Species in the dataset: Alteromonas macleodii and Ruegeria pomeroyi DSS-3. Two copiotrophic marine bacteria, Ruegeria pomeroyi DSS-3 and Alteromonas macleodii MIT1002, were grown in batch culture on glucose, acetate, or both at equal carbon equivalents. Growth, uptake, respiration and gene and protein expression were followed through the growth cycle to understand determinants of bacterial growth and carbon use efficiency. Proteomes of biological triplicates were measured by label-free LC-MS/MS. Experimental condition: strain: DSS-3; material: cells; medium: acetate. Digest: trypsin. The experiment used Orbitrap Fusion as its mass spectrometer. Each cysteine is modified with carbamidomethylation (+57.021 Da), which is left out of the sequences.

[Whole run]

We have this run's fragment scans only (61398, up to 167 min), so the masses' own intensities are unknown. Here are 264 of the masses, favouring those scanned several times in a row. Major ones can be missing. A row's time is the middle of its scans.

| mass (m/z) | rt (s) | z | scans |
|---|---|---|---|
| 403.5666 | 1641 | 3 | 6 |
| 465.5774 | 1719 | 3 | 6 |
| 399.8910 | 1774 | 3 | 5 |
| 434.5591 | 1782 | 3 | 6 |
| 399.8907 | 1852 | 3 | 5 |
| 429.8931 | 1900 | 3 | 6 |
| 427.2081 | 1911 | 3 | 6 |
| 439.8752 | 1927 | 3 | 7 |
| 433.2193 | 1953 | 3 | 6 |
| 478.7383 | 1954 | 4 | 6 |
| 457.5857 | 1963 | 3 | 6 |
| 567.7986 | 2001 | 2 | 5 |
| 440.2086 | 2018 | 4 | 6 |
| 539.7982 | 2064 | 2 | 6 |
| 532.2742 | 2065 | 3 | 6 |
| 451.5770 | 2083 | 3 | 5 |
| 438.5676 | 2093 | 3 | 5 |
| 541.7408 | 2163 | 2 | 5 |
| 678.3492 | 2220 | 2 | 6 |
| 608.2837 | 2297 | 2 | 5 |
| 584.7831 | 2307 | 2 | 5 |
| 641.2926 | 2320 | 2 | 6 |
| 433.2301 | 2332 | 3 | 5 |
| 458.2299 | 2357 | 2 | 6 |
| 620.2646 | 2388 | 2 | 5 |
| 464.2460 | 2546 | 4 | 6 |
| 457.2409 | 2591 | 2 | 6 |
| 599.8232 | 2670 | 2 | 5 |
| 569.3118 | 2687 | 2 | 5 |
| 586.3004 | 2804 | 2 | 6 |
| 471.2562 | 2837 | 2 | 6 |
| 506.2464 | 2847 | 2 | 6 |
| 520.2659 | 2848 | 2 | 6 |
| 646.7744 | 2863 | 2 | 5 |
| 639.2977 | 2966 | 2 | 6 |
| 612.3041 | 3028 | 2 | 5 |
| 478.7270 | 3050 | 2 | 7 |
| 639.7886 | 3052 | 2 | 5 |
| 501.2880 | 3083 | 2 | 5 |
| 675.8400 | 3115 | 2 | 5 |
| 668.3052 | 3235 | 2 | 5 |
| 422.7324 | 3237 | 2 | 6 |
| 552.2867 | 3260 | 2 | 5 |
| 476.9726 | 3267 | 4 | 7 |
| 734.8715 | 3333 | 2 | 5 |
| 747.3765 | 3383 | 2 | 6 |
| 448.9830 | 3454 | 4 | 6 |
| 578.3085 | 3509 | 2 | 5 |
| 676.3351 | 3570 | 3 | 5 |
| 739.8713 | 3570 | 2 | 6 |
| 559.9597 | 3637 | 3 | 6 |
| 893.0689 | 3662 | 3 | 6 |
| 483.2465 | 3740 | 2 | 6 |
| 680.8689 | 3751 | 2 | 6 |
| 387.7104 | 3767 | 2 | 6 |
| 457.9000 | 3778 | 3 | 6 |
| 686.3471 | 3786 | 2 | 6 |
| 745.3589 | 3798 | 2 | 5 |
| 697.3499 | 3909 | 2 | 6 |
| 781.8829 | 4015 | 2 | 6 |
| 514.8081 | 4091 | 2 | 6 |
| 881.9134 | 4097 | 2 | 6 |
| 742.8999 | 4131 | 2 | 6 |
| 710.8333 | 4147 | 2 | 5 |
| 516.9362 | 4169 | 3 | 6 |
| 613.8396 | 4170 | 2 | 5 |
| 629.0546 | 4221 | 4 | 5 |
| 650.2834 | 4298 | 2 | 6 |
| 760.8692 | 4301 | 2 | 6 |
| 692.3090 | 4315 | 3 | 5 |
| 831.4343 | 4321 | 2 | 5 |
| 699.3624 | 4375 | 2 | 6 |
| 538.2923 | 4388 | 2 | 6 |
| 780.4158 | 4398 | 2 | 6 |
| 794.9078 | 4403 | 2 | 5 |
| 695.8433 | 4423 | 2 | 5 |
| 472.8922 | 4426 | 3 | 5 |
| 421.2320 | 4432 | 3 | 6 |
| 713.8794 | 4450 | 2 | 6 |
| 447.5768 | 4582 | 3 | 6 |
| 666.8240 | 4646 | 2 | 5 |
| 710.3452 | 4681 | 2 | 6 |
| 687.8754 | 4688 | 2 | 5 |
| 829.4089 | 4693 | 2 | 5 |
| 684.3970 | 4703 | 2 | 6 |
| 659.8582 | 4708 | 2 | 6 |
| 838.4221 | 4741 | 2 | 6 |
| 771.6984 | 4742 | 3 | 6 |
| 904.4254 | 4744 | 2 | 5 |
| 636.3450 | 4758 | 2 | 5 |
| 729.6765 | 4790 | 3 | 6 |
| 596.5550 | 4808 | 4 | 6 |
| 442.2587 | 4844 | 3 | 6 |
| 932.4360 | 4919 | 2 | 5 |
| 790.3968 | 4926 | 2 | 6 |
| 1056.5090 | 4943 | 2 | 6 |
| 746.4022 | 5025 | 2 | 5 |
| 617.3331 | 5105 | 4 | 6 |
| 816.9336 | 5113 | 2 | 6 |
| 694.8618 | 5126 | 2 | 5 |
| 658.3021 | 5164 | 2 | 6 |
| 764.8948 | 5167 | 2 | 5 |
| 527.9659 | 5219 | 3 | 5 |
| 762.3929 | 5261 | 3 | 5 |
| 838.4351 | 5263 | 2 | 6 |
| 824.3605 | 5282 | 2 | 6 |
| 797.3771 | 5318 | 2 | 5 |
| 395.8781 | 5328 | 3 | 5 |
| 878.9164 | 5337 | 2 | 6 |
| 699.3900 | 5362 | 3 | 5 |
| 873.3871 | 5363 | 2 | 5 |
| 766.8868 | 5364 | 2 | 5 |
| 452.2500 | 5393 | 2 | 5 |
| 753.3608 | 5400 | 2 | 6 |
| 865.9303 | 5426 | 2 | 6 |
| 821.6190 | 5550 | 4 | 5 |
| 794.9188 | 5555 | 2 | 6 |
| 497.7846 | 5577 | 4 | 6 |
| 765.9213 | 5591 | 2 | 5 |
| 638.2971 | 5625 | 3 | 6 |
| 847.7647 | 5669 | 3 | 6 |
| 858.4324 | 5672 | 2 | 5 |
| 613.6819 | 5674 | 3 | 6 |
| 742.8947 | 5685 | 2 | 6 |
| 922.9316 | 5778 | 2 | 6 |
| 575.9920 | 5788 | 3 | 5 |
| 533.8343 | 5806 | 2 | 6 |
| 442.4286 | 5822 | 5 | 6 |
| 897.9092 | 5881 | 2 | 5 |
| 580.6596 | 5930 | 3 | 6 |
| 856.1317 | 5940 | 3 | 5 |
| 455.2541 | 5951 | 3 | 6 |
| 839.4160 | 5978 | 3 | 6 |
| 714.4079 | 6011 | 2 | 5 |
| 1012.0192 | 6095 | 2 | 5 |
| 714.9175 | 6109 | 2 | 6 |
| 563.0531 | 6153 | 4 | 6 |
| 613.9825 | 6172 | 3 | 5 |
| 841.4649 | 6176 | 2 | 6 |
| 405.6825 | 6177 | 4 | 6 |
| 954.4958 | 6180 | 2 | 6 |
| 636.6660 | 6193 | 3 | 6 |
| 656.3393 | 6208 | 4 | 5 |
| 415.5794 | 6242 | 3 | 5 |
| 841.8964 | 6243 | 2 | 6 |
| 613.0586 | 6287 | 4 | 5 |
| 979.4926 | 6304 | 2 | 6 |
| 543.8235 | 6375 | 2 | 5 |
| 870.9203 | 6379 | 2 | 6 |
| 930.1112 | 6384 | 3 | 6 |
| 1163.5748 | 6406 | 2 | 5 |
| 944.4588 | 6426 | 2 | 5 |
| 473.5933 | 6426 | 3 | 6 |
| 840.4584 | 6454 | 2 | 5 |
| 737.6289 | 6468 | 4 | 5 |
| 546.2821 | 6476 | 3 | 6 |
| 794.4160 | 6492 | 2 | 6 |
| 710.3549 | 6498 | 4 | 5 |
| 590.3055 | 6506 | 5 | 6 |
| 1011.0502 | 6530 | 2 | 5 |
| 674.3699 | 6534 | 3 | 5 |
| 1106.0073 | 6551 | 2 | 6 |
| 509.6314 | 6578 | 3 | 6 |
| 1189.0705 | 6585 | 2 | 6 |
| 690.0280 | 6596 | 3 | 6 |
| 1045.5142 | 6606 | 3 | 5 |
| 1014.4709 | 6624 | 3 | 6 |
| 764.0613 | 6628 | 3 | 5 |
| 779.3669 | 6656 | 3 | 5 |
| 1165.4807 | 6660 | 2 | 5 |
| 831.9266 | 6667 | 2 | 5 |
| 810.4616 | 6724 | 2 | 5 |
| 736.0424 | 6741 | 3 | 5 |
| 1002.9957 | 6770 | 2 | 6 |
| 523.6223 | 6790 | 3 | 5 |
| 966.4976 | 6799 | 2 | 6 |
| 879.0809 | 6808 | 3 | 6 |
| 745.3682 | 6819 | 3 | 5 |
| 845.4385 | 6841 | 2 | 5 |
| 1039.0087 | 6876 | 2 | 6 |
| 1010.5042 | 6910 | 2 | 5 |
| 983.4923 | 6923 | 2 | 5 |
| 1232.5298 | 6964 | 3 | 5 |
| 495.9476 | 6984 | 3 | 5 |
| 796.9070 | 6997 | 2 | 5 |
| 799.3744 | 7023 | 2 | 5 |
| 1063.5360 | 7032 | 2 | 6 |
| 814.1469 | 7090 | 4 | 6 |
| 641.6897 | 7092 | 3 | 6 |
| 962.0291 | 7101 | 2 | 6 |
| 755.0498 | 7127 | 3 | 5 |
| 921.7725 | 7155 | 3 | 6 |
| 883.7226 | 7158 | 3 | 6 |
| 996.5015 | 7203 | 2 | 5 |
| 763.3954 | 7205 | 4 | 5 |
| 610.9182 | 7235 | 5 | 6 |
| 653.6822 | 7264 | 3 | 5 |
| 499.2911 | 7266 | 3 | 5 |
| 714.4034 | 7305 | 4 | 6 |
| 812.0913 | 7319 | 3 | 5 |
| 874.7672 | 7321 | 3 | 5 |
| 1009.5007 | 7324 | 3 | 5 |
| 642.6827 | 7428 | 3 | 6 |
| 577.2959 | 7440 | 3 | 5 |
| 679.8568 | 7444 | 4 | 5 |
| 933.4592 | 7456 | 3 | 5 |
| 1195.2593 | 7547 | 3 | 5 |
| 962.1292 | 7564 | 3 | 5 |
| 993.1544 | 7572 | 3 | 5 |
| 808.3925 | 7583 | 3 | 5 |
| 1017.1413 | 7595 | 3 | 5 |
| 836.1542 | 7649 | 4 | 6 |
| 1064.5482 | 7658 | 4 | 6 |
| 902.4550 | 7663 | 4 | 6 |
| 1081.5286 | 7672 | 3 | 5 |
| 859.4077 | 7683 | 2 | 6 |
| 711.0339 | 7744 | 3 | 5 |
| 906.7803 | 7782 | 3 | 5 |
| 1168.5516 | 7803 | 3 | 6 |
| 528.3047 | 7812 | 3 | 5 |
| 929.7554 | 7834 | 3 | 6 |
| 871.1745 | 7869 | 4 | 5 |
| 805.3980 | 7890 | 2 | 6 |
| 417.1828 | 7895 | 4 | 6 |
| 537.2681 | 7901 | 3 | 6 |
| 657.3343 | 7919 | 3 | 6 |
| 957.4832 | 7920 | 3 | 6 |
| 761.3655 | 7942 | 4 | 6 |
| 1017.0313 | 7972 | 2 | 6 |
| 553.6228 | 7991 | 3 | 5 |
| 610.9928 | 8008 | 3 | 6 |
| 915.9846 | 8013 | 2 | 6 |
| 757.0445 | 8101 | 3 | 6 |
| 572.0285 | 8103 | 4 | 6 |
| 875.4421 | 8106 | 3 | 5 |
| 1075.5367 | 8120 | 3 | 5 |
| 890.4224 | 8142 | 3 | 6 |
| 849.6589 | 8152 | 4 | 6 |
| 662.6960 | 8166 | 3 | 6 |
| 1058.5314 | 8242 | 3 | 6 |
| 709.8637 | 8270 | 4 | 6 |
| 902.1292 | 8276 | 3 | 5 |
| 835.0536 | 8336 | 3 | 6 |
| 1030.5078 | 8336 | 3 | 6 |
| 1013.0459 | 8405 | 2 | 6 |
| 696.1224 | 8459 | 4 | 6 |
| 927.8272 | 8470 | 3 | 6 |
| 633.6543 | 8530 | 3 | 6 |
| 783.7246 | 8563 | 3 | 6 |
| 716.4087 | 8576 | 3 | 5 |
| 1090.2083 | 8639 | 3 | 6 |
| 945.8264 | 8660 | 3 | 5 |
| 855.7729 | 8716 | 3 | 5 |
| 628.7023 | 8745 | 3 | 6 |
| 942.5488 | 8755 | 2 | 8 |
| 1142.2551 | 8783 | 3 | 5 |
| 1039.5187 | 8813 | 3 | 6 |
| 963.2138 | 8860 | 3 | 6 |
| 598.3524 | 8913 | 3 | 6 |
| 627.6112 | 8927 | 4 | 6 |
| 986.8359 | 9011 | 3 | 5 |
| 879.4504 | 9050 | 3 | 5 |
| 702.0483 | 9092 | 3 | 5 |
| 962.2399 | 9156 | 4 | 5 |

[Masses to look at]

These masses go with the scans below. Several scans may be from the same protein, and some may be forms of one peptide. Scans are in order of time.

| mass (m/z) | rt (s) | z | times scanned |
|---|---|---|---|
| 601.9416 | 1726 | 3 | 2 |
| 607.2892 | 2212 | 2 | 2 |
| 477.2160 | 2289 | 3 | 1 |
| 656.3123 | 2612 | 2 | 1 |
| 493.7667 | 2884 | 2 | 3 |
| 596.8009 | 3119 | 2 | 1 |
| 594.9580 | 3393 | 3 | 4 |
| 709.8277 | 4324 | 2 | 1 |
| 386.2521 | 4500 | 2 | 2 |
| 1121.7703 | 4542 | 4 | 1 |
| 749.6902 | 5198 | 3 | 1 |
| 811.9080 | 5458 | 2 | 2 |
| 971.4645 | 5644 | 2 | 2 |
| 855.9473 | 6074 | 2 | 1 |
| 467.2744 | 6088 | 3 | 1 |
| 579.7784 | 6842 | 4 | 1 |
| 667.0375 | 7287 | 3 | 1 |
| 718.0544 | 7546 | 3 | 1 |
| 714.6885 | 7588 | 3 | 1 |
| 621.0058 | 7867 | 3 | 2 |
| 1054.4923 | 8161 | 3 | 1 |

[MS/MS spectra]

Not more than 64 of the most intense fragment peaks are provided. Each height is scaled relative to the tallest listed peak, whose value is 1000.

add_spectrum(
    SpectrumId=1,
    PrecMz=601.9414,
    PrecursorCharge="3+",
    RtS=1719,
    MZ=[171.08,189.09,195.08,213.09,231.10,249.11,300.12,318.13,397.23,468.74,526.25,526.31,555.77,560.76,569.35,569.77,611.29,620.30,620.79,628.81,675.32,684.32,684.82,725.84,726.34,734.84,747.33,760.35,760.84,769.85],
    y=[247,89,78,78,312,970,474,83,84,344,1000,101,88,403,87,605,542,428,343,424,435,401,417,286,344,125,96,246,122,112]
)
Candidate: RLQQASHDDSTQTSTE
Assignment confidence: 0.99
Could also be: none
Ions assigned:
  249.11 y2
  526.31 b4
  468.74 b8++
  526.25 b9++
  569.77 b10++
  684.32 b12++
  734.84 b13++
  231.10 y2-H2O
  318.13 y3-H2O
  560.76 b10-H2O++
  611.29 b11-H2O++
  675.32 b12-H2O++
  725.84 b13-H2O++
  726.34 b13-NH3++
  769.85 b14-NH3++
  171.08 ST-H2O internal
  189.09 ST internal
  684.82 b12++ 13C

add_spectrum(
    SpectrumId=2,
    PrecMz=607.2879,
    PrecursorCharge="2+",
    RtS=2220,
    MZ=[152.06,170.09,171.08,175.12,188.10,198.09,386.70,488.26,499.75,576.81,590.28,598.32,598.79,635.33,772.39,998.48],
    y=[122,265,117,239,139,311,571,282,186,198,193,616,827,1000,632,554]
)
Candidate: QSPEHFANQR
Assignment confidence: 0.99
Could also be: none
Ions assigned:
  175.12 y1
  488.26 y4
  635.33 y5
  772.39 y6
  386.70 y6++
  998.48 y8
  499.75 y8++
  198.09 b2-H2O
  188.10 a2
  598.79 parent-NH3++

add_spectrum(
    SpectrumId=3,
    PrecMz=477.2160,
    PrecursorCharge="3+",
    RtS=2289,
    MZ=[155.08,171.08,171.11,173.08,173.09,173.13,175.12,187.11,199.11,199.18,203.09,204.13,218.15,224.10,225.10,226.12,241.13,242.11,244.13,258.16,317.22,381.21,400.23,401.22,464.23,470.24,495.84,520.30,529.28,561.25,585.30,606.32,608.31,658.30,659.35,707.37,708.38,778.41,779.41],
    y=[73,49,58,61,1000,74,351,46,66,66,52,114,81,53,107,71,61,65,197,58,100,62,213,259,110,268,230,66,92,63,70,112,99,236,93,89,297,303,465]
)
Candidate: TRPDMGPNCPER
Assignment confidence: 0.95
Could also be: none
Ions assigned:
  175.12 y1
  401.22 y3
  561.25 y4
  258.16 b2
  470.24 b4
  658.30 b6
  241.13 b2-NH3
Likely co-fragmented peptide: TAATSAMVAK [z=2] - b2 173.09, y2 218.15, b3 244.13, y3 317.22, y6 606.32, y7 707.37, y8 778.41

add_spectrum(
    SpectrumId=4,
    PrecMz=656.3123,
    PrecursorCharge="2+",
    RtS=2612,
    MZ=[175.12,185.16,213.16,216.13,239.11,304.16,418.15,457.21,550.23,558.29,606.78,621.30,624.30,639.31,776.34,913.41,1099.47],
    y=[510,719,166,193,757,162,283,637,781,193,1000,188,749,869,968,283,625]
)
Candidate: VLGEHDEEVER
Assignment confidence: 0.99
Could also be: none
Ions assigned:
  175.12 y1
  304.16 y2
  776.34 y6
  913.41 y7
  457.21 y7++
  1099.47 y9
  550.23 y9++
  606.78 y10++
  213.16 b2
  185.16 a2

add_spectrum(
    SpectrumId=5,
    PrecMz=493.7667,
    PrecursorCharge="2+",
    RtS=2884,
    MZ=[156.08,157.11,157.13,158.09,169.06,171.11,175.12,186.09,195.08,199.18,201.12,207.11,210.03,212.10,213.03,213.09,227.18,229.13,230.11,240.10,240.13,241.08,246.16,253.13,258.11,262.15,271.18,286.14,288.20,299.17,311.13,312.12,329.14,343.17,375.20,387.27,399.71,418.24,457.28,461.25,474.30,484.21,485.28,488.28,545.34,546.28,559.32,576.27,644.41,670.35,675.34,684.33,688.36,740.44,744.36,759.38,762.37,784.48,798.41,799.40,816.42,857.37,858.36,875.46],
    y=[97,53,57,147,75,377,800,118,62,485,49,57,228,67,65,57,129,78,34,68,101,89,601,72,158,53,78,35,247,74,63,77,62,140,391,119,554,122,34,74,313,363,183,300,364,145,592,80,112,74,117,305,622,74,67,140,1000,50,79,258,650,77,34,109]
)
Candidate: AVQEALEAR
Assignment confidence: 0.99
Could also be: none
Ions assigned:
  175.12 y1
  246.16 y2
  375.20 y3
  488.28 y4
  559.32 y5
  688.36 y6
  816.42 y7
  171.11 b2
  299.17 b3
  157.11 y1-H2O
  158.09 y1-NH3
  229.13 y2-NH3
  670.35 y6-H2O
  798.41 y7-H2O
  799.40 y7-NH3
  399.71 y7-H2O++
  271.18 a3
  230.11 QE-CO internal
  240.10 QE-H2O internal
  258.11 QE internal
  311.13 QEA-H2O internal
  329.14 QEA internal

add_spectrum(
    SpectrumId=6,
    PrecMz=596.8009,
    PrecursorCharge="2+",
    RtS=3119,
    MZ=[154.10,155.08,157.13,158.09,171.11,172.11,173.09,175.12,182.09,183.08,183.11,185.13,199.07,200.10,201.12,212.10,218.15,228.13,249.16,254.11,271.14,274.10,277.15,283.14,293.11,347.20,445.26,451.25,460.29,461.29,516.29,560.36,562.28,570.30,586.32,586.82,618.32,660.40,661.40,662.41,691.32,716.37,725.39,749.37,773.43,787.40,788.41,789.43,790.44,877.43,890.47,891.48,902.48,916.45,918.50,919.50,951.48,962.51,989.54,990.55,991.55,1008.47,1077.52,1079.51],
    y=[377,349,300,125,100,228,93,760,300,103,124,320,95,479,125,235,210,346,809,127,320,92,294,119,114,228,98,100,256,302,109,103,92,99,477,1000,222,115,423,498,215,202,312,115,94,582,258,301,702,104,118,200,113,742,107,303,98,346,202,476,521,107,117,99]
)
Candidate: LYEAENGQIR
Assignment confidence: 0.99
Could also be: none
Ions assigned:
  175.12 y1
  716.37 y6
  787.40 y7
  916.45 y8
  1079.51 y9
  277.15 b2
  158.09 y1-NH3
  570.30 y5-NH3
  249.16 a2

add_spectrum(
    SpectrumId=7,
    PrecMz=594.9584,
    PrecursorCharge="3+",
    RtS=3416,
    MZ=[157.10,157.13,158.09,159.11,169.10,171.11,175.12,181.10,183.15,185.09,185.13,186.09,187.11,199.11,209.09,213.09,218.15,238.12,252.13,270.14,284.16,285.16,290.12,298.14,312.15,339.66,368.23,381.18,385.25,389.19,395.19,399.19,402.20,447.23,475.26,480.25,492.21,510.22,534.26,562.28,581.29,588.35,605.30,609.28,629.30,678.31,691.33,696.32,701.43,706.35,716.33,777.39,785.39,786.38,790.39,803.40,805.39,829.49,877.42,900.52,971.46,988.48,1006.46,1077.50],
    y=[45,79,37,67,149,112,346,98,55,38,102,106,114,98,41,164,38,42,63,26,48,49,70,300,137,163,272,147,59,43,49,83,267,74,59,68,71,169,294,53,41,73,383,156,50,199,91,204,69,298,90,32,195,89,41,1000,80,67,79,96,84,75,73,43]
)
Candidate: no peptide assigned

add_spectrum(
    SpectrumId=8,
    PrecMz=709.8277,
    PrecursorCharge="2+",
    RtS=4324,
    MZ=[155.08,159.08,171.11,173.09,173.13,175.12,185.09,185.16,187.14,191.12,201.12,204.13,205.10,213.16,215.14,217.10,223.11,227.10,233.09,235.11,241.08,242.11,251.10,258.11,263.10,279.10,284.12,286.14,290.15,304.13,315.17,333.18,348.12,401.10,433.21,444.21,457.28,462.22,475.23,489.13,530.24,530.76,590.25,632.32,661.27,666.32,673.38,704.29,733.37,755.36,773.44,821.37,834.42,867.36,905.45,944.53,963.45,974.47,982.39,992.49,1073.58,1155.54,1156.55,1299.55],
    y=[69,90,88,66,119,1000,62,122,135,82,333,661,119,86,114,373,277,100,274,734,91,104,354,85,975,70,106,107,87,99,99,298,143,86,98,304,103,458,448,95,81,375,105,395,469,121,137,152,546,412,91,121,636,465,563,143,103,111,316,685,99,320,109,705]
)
Candidate: FDYSATTGIEEGK as its M+1 isotope
Assignment confidence: 0.99
Could also be: none
Ions assigned:
  204.13 y2
  333.18 y3
  462.22 y4
  632.32 y6
  733.37 y7
  834.42 y8
  905.45 y9
  992.49 y10
  1155.54 y11
  263.10 b2
  315.17 y3-H2O
  444.21 y4-H2O
  974.47 y10-H2O
  235.11 a2
  155.08 AT-H2O internal
  159.08 SA internal
  171.11 GI internal
  173.09 AT internal
  223.11 YS-CO internal
  233.09 YS-H2O internal
  251.10 YS internal
  279.10 DY internal

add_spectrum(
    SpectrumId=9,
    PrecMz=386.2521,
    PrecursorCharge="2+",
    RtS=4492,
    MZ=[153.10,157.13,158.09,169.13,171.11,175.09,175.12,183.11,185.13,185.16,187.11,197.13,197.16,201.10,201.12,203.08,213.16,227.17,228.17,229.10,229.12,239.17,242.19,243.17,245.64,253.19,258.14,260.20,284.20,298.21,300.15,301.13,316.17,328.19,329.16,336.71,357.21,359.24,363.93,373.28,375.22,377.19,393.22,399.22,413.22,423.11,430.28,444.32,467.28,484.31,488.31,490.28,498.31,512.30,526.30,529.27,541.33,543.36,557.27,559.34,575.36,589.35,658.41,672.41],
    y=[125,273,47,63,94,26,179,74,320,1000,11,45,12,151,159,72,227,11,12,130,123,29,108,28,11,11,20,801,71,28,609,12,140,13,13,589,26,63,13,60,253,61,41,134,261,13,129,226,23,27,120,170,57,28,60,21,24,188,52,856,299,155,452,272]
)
Candidate: IVALDLK
Assignment confidence: 0.75
Could also be: none
Ions assigned:
  260.20 y2
  375.22 y3
  488.31 y4
  559.34 y5
  658.41 y6
  213.16 b2
  284.20 b3
  512.30 b5
  242.19 y2-H2O
  243.17 y2-NH3
  357.21 y3-H2O
  541.33 y5-H2O
  185.16 a2
  484.31 a5
  300.15 ALD internal
  399.22 VALD internal

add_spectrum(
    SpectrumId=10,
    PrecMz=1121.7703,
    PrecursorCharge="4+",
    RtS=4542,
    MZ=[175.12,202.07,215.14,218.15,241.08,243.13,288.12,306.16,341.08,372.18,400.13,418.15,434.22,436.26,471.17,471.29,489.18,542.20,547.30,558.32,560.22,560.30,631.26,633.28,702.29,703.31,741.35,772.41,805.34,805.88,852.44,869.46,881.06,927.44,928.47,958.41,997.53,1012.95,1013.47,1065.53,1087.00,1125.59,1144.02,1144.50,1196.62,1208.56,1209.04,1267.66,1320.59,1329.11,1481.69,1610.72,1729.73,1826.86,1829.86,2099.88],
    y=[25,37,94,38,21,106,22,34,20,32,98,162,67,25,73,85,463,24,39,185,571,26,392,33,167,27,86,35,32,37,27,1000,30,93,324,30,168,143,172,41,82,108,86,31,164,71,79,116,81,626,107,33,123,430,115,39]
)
Candidate: unknown

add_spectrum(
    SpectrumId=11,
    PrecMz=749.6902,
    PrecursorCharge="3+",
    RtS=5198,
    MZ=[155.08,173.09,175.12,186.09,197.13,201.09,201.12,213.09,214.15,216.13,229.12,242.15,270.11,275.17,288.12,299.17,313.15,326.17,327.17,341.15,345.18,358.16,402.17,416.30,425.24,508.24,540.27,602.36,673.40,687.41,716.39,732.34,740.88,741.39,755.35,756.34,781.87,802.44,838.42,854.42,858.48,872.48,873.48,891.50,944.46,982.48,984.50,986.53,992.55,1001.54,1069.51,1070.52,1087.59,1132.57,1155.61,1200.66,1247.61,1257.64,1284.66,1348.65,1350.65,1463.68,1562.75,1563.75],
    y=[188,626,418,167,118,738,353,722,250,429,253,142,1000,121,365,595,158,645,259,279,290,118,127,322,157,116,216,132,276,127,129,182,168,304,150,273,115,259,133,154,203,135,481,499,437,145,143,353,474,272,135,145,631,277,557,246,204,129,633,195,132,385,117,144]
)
Candidate: AESAPDLVDTDMQAEAADKIR as its M+1 isotope
Assignment confidence: 0.90
Could also be: none
Ions assigned:
  175.12 y1
  416.30 y3
  602.36 y5
  673.40 y6
  802.44 y7
  873.48 y8
  1001.54 y9
  1132.57 y10
  1247.61 y11
  1348.65 y12
  1463.68 y13
  732.34 y13++
  1562.75 y14
  781.87 y14++
  838.42 y15++
  944.46 y17++
  201.09 b2
  288.12 b3
  984.50 y9-NH3
  270.11 b3-H2O
  341.15 b4-H2O
  173.09 a2
  326.17 PDL internal
  425.24 PDLV internal
  540.27 PDLVD internal
  1563.75 y14 13C
Likely co-fragmented peptide: NALITGASGGIGGAIAR [z=2] - b2 186.09, b3 299.17, y10 858.48, y12 986.53, y13 1087.59, y14 1200.66

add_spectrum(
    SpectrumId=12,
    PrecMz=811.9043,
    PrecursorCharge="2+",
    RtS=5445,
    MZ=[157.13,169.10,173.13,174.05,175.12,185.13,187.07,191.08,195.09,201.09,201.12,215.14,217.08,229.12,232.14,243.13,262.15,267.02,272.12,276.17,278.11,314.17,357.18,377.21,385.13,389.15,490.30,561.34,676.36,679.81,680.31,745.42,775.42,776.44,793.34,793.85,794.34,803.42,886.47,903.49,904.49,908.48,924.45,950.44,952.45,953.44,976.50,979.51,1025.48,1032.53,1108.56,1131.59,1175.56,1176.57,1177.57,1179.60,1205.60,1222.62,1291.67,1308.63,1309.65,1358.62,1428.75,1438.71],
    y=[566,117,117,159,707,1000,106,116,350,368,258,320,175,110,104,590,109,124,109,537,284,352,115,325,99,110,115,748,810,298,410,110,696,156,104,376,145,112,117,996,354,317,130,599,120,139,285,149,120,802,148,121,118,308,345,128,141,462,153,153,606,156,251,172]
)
Candidate: no confident match

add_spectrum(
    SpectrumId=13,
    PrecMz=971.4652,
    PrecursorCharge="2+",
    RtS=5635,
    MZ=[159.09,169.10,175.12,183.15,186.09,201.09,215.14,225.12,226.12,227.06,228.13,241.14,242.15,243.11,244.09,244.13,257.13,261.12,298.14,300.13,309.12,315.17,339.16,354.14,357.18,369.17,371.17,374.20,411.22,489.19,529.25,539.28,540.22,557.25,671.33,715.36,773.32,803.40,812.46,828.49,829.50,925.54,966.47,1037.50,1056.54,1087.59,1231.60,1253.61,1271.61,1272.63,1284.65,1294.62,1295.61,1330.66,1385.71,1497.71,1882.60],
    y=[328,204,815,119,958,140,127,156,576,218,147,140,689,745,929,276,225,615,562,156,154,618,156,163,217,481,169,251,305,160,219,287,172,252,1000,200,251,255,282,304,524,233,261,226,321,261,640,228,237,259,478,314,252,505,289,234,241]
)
Candidate: ANANWTDIADKAPAELQN
Assignment confidence: 0.99
Could also be: none
Ions assigned:
  261.12 y2
  374.20 y3
  671.33 y6
  1056.54 y10
  1284.65 y12
  1385.71 y13
  186.09 b2
  257.13 b3
  371.17 b4
  557.25 b5
  773.32 b7
  1271.61 b12
  243.11 y2-H2O
  244.09 y2-NH3
  357.18 y3-NH3
  354.14 b4-NH3
  540.22 b5-NH3
  1253.61 b12-H2O
  529.25 a5
  298.14 PAE internal
  315.17 ADK internal
  369.17 APAE internal
  411.22 PAEL internal
  539.28 PAELQ internal
  159.09 immonium W
  1272.63 b12 13C

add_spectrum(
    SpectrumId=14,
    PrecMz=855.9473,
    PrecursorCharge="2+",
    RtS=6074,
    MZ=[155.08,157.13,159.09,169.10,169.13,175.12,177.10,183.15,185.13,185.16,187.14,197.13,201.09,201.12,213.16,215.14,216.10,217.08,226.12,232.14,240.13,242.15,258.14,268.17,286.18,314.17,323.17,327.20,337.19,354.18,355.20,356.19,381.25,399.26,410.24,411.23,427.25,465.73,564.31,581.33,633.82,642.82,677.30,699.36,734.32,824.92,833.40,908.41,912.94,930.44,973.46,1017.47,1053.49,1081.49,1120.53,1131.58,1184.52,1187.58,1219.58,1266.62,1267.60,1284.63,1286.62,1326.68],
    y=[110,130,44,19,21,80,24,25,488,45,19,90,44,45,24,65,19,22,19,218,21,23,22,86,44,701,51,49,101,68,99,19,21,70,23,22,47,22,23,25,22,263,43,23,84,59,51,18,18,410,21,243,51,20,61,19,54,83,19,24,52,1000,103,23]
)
Candidate: LAEIPGLSPVGGCLDGR
Assignment confidence: 0.99
Could also be: none
Ions assigned:
  175.12 y1
  232.14 y2
  677.30 y6
  734.32 y7
  833.40 y8
  930.44 y9
  465.73 y9++
  1017.47 y10
  1187.58 y12
  1284.63 y13
  642.82 y13++
  699.36 y14++
  185.13 b2
  314.17 b3
  427.25 b4
  581.33 b6
  1266.62 y13-H2O
  1267.60 y13-NH3
  633.82 y13-H2O++
  157.13 a2
  286.18 a3
  399.26 a4
  155.08 PG internal
  169.13 PV-CO internal
  197.13 PV internal
  201.09 AE internal
  201.12 LS internal
  240.13 GLS-H2O internal
  258.14 GLS internal
  268.17 IPG internal
  355.20 PGLS internal
  381.25 IPGL internal
  411.23 AEIP internal

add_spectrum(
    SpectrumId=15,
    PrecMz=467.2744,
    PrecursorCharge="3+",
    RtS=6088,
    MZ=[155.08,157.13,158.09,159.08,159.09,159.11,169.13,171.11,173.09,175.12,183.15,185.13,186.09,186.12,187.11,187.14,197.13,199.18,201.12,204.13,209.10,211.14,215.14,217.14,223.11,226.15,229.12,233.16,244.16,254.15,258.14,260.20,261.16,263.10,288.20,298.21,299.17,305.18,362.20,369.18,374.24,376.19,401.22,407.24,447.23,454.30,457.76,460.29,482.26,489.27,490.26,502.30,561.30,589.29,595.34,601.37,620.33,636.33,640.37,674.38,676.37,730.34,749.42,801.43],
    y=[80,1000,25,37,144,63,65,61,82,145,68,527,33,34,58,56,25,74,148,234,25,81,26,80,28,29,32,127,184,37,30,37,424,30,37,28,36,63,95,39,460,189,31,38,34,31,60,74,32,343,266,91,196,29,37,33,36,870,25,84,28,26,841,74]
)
Candidate: none found

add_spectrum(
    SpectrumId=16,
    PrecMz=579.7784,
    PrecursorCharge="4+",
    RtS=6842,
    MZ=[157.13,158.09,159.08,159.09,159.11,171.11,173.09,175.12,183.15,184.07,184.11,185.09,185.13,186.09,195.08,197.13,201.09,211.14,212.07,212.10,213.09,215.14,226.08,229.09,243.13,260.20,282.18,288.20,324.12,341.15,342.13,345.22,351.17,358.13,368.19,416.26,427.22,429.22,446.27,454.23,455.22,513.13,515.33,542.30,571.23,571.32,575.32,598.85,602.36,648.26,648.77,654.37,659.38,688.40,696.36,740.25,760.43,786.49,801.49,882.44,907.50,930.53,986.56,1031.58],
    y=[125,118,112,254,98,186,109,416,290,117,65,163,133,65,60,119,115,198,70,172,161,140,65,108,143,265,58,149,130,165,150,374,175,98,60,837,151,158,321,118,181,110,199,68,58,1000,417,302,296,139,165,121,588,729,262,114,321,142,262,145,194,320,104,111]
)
Candidate: no peptide assigned
Several fragments fit a peptide of similar m/z: QTEILEWLK [z=2] - y2 260.20, y3 446.27, y4 575.32, y5 688.40, y6 801.49, y7 930.53, y8 1031.58

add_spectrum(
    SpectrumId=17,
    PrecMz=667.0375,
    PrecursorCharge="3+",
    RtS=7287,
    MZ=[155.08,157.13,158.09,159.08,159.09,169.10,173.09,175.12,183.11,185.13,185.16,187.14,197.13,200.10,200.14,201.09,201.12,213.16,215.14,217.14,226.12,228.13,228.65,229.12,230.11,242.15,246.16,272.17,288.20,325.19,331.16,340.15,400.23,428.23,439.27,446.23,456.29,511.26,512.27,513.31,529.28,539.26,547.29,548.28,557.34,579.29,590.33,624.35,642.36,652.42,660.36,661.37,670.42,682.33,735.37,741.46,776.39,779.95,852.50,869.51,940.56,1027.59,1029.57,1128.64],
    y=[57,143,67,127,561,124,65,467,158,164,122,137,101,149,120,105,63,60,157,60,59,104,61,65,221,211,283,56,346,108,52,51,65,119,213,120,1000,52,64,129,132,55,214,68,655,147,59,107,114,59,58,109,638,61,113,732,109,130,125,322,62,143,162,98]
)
Candidate: AGLWTLTQTSAQALTPAIR
Assignment confidence: 0.99
Could also be: none
Ions assigned:
  175.12 y1
  288.20 y2
  456.29 y4
  228.65 y4++
  557.34 y5
  670.42 y6
  741.46 y7
  869.51 y8
  940.56 y9
  1027.59 y10
  1128.64 y11
  242.15 b3
  428.23 b4
  529.28 b5
  642.36 b6
  158.09 y1-NH3
  439.27 y4-NH3
  652.42 y6-H2O
  852.50 y8-NH3
  511.26 b5-H2O
  624.35 b6-H2O
  400.23 a4
  157.13 AL-CO internal
  159.08 SA internal
  169.10 PA internal
  185.13 AL internal
  187.14 TL-CO internal
  197.13 TL-H2O internal
  200.10 AQ internal
  215.14 TL internal
  230.11 TQ internal
  331.16 TQT internal
  159.09 immonium W

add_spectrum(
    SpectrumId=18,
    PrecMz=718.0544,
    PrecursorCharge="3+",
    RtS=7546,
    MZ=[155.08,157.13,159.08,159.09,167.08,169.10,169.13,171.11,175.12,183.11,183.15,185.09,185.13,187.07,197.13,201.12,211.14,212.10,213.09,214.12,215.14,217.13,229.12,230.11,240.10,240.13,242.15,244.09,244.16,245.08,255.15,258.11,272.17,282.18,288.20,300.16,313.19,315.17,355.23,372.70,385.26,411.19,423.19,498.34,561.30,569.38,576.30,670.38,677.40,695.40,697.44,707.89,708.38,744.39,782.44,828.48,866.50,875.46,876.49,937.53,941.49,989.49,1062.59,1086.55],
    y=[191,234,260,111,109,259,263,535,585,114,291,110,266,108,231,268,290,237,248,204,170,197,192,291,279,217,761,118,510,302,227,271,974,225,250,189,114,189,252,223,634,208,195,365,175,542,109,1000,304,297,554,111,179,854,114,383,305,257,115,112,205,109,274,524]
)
Candidate: AVALQADLLDEGQMQALLPR
Assignment confidence: 0.99
Could also be: none
Ions assigned:
  175.12 y1
  272.17 y2
  385.26 y3
  498.34 y4
  569.38 y5
  697.44 y6
  828.48 y7
  171.11 b2
  242.15 b3
  355.23 b4
  782.44 b8
  255.15 y2-NH3
  300.16 ADL internal
  313.19 ALQ internal

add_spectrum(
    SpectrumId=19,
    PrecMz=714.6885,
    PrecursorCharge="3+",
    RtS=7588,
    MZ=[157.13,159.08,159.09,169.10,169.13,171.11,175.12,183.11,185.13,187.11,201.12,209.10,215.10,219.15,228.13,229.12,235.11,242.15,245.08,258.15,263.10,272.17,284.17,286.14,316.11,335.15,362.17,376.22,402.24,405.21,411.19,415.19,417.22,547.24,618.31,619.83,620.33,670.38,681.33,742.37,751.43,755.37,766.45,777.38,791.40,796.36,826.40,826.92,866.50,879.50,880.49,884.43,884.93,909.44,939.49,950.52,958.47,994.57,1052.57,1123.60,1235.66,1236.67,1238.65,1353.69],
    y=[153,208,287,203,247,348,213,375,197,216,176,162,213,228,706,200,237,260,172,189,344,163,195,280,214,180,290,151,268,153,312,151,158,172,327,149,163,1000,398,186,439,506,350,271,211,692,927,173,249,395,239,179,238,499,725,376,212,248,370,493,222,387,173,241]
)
Candidate: GAVFDVAEDWLIAHSETGPK
Assignment confidence: 0.99
Could also be: none
Ions assigned:
  402.24 y4
  618.31 y6
  755.37 y7
  826.40 y8
  939.49 y9
  1052.57 y10
  1238.65 y11
  619.83 y11++
  1353.69 y12
  777.38 y14++
  826.92 y15++
  884.43 y16++
  228.13 b3
  286.14 DVA internal
  316.11 AED internal
  362.17 VFD internal
  159.09 immonium W
  884.93 y16++ 13C
Likely co-fragmented peptide: TGVEGLYAIGDIAGAPWLAHK [z=3] - b2 159.08, b3 258.15, y2 284.17, y6 751.43, b8 791.40, y9 950.52, y12 1235.66

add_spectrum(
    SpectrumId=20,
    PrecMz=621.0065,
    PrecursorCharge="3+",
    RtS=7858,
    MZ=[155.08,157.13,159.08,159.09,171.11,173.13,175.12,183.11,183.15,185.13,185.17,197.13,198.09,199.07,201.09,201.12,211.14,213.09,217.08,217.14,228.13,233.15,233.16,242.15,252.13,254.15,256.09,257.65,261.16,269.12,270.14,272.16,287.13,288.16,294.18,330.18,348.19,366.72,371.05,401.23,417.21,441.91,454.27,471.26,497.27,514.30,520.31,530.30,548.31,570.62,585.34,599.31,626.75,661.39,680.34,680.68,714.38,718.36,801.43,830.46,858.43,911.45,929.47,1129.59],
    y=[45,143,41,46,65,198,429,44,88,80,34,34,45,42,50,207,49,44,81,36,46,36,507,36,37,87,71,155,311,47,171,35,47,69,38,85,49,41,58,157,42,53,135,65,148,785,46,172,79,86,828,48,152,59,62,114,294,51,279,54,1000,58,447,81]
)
Candidate: FLSSIIASLAGSEAPLER
Assignment confidence: 0.99
Could also be: none
Ions assigned:
  175.12 y1
  514.30 y4
  257.65 y4++
  585.34 y5
  714.38 y6
  858.43 y8
  929.47 y9
  1129.59 y11
  261.16 b2
  348.19 b3
  548.31 b5
  661.39 b6
  287.13 y2-NH3
  497.27 y4-NH3
  911.45 y9-H2O
  330.18 b3-H2O
  530.30 b5-H2O
  233.16 a2
  157.13 IA-CO internal
  159.08 AS internal
  173.13 LS-CO internal
  183.11 LS-H2O internal
  183.15 PL-CO internal
  185.13 IA internal
  199.07 SE-H2O internal
  201.09 EA internal
  201.12 LS internal
  211.14 PL internal
  217.08 SE internal
  242.15 LAG internal
  254.15 IAS-H2O internal
  270.14 LSS-H2O internal
  272.16 IAS internal
  288.16 LSS internal

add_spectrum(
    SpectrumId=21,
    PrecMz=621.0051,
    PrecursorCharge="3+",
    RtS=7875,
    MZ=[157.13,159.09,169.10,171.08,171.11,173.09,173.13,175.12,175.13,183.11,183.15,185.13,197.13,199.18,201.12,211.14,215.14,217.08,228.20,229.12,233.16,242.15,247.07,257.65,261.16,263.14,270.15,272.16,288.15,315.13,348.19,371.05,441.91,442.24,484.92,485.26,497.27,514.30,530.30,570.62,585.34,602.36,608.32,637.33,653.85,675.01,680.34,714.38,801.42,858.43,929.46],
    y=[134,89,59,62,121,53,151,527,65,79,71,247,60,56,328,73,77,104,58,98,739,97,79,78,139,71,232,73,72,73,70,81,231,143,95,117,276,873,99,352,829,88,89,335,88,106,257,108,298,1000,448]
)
Same precursor as scan 20 and at about the same time. Shared peaks include scan 20's b3, y1, y4, y4++, y5, y6, y8 and y9.
Candidate: FLSSIIASLAGSEAPLER
Assignment confidence: 0.99
Could also be: none
Ions assigned:
  175.12 y1
  514.30 y4
  257.65 y4++
  585.34 y5
  714.38 y6
  801.42 y7
  858.43 y8
  929.46 y9
  261.16 b2
  348.19 b3
  497.27 y4-NH3
  530.30 b5-H2O
  233.16 a2
  157.13 IA-CO internal
  169.10 AP internal
  173.13 LS-CO internal
  183.11 LS-H2O internal
  183.15 PL-CO internal
  185.13 IA internal
  201.12 LS internal
  211.14 PL internal
  217.08 SE internal
  242.15 LAG internal
  270.15 LSS-H2O internal
  272.16 IAS internal
  288.15 LSS internal

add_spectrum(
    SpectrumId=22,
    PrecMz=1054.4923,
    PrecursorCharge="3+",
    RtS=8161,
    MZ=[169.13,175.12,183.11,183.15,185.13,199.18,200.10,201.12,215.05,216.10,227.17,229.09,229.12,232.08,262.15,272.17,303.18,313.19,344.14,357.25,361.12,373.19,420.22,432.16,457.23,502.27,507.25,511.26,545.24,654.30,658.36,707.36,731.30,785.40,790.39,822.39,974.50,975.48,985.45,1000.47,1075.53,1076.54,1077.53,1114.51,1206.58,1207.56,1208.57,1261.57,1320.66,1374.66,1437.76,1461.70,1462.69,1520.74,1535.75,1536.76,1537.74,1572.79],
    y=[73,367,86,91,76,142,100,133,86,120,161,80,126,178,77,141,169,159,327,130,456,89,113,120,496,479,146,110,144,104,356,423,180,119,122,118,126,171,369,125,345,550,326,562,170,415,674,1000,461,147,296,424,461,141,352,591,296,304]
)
Candidate: ACEALGEPVTCLVNNASIFEYDSLSSASR as its M+1 isotope
Assignment confidence: 0.95
Could also be: none
Ions assigned:
  175.12 y1
  262.15 y2
  420.22 y4
  507.25 y5
  707.36 y7
  822.39 y8
  985.45 y9
  1114.51 y10
  1261.57 y11
  1374.66 y12
  1461.70 y13
  232.08 b2
  361.12 b3
  432.16 b4
  545.24 b5
  731.30 b7
  1206.58 y22-H2O++
  373.19 CLV internal

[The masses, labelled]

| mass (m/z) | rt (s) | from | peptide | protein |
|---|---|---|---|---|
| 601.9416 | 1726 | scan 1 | RLQQASHDDSTQTSTE | Uncharacterized protein (Q5LSN2) |
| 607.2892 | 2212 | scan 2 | QSPEHFANQR | Oxidoreductase, short chain dehydrogenase/reductase family (Q5LMC6) |
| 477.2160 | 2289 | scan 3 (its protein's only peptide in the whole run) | TRPDMGPNCPER | DNA topology modulation kinase FlaR, putative (Q5LLL0) (rests on one peptide) |
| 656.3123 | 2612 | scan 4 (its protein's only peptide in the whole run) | VLGEHDEEVER | Uncharacterized protein (Q5LRS3) (rests on one peptide) |
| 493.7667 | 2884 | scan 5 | AVQEALEAR | Uncharacterized protein (Q5LSN2) |
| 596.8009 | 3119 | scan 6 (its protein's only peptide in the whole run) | LYEAENGQIR | ABC transporter, transmembrane ATP-binding protein (Q5LWH3) (rests on one peptide) |
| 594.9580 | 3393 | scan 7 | unassigned | - |
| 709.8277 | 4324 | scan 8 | FDYSATTGIEEGK as its M+1 isotope | Serine protease (A0A850LGB0) |
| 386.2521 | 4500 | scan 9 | IVALDLK (uncertain) | Quinoprotein ethanol dehydrogenase (Q5LTA6), if the peptide is right |
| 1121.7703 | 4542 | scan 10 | unassigned | - |
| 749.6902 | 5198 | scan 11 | AESAPDLVDTDMQAEAADKIR as its M+1 isotope | Serine protease, subtilase family (Q5LL24) |
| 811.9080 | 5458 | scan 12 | unassigned | - |
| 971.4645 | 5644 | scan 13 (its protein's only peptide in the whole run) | ANANWTDIADKAPAELQN | YHS domain protein (Q5LX64) (rests on one peptide) |
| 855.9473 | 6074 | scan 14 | LAEIPGLSPVGGCLDGR | Serine protease (A0A850LGB0) |
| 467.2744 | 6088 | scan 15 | unassigned | - |
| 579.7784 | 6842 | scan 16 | unassigned | - |
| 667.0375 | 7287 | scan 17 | AGLWTLTQTSAQALTPAIR | Oxidoreductase, short chain dehydrogenase/reductase family (Q5LMC6) |
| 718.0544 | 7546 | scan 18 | AVALQADLLDEGQMQALLPR | Oxidoreductase, short chain dehydrogenase/reductase family (Q5LMC6) |
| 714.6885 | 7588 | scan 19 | GAVFDVAEDWLIAHSETGPK | Serine protease (A0A850LGB0) |
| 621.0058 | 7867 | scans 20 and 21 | FLSSIIASLAGSEAPLER | Serine protease (A0A850LGB0) |
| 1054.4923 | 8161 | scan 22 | ACEALGEPVTCLVNNASIFEYDSLSSASR as its M+1 isotope | Oxidoreductase, short chain dehydrogenase/reductase family (Q5LMC6) |

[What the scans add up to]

- Scans 1 and 5: 2 peptides of Uncharacterized protein (SPO1735, Q5LSN2). These scans cover residues 78-86 and 96-111 of its 111 residues.
- Scans 2, 17, 18 and 22: 4 peptides of Oxidoreductase, short chain dehydrogenase/reductase family (SPO3638, Q5LMC6). These scans cover residues 53-101, 166-184 and 199-208 of its 259 residues.
- Scans 8, 14, 19, 20 and 21: 4 peptides of Serine protease (HW564_07770, A0A850LGB0). These scans cover residues 210-242, 392-408 and 623-640 of its 671 residues.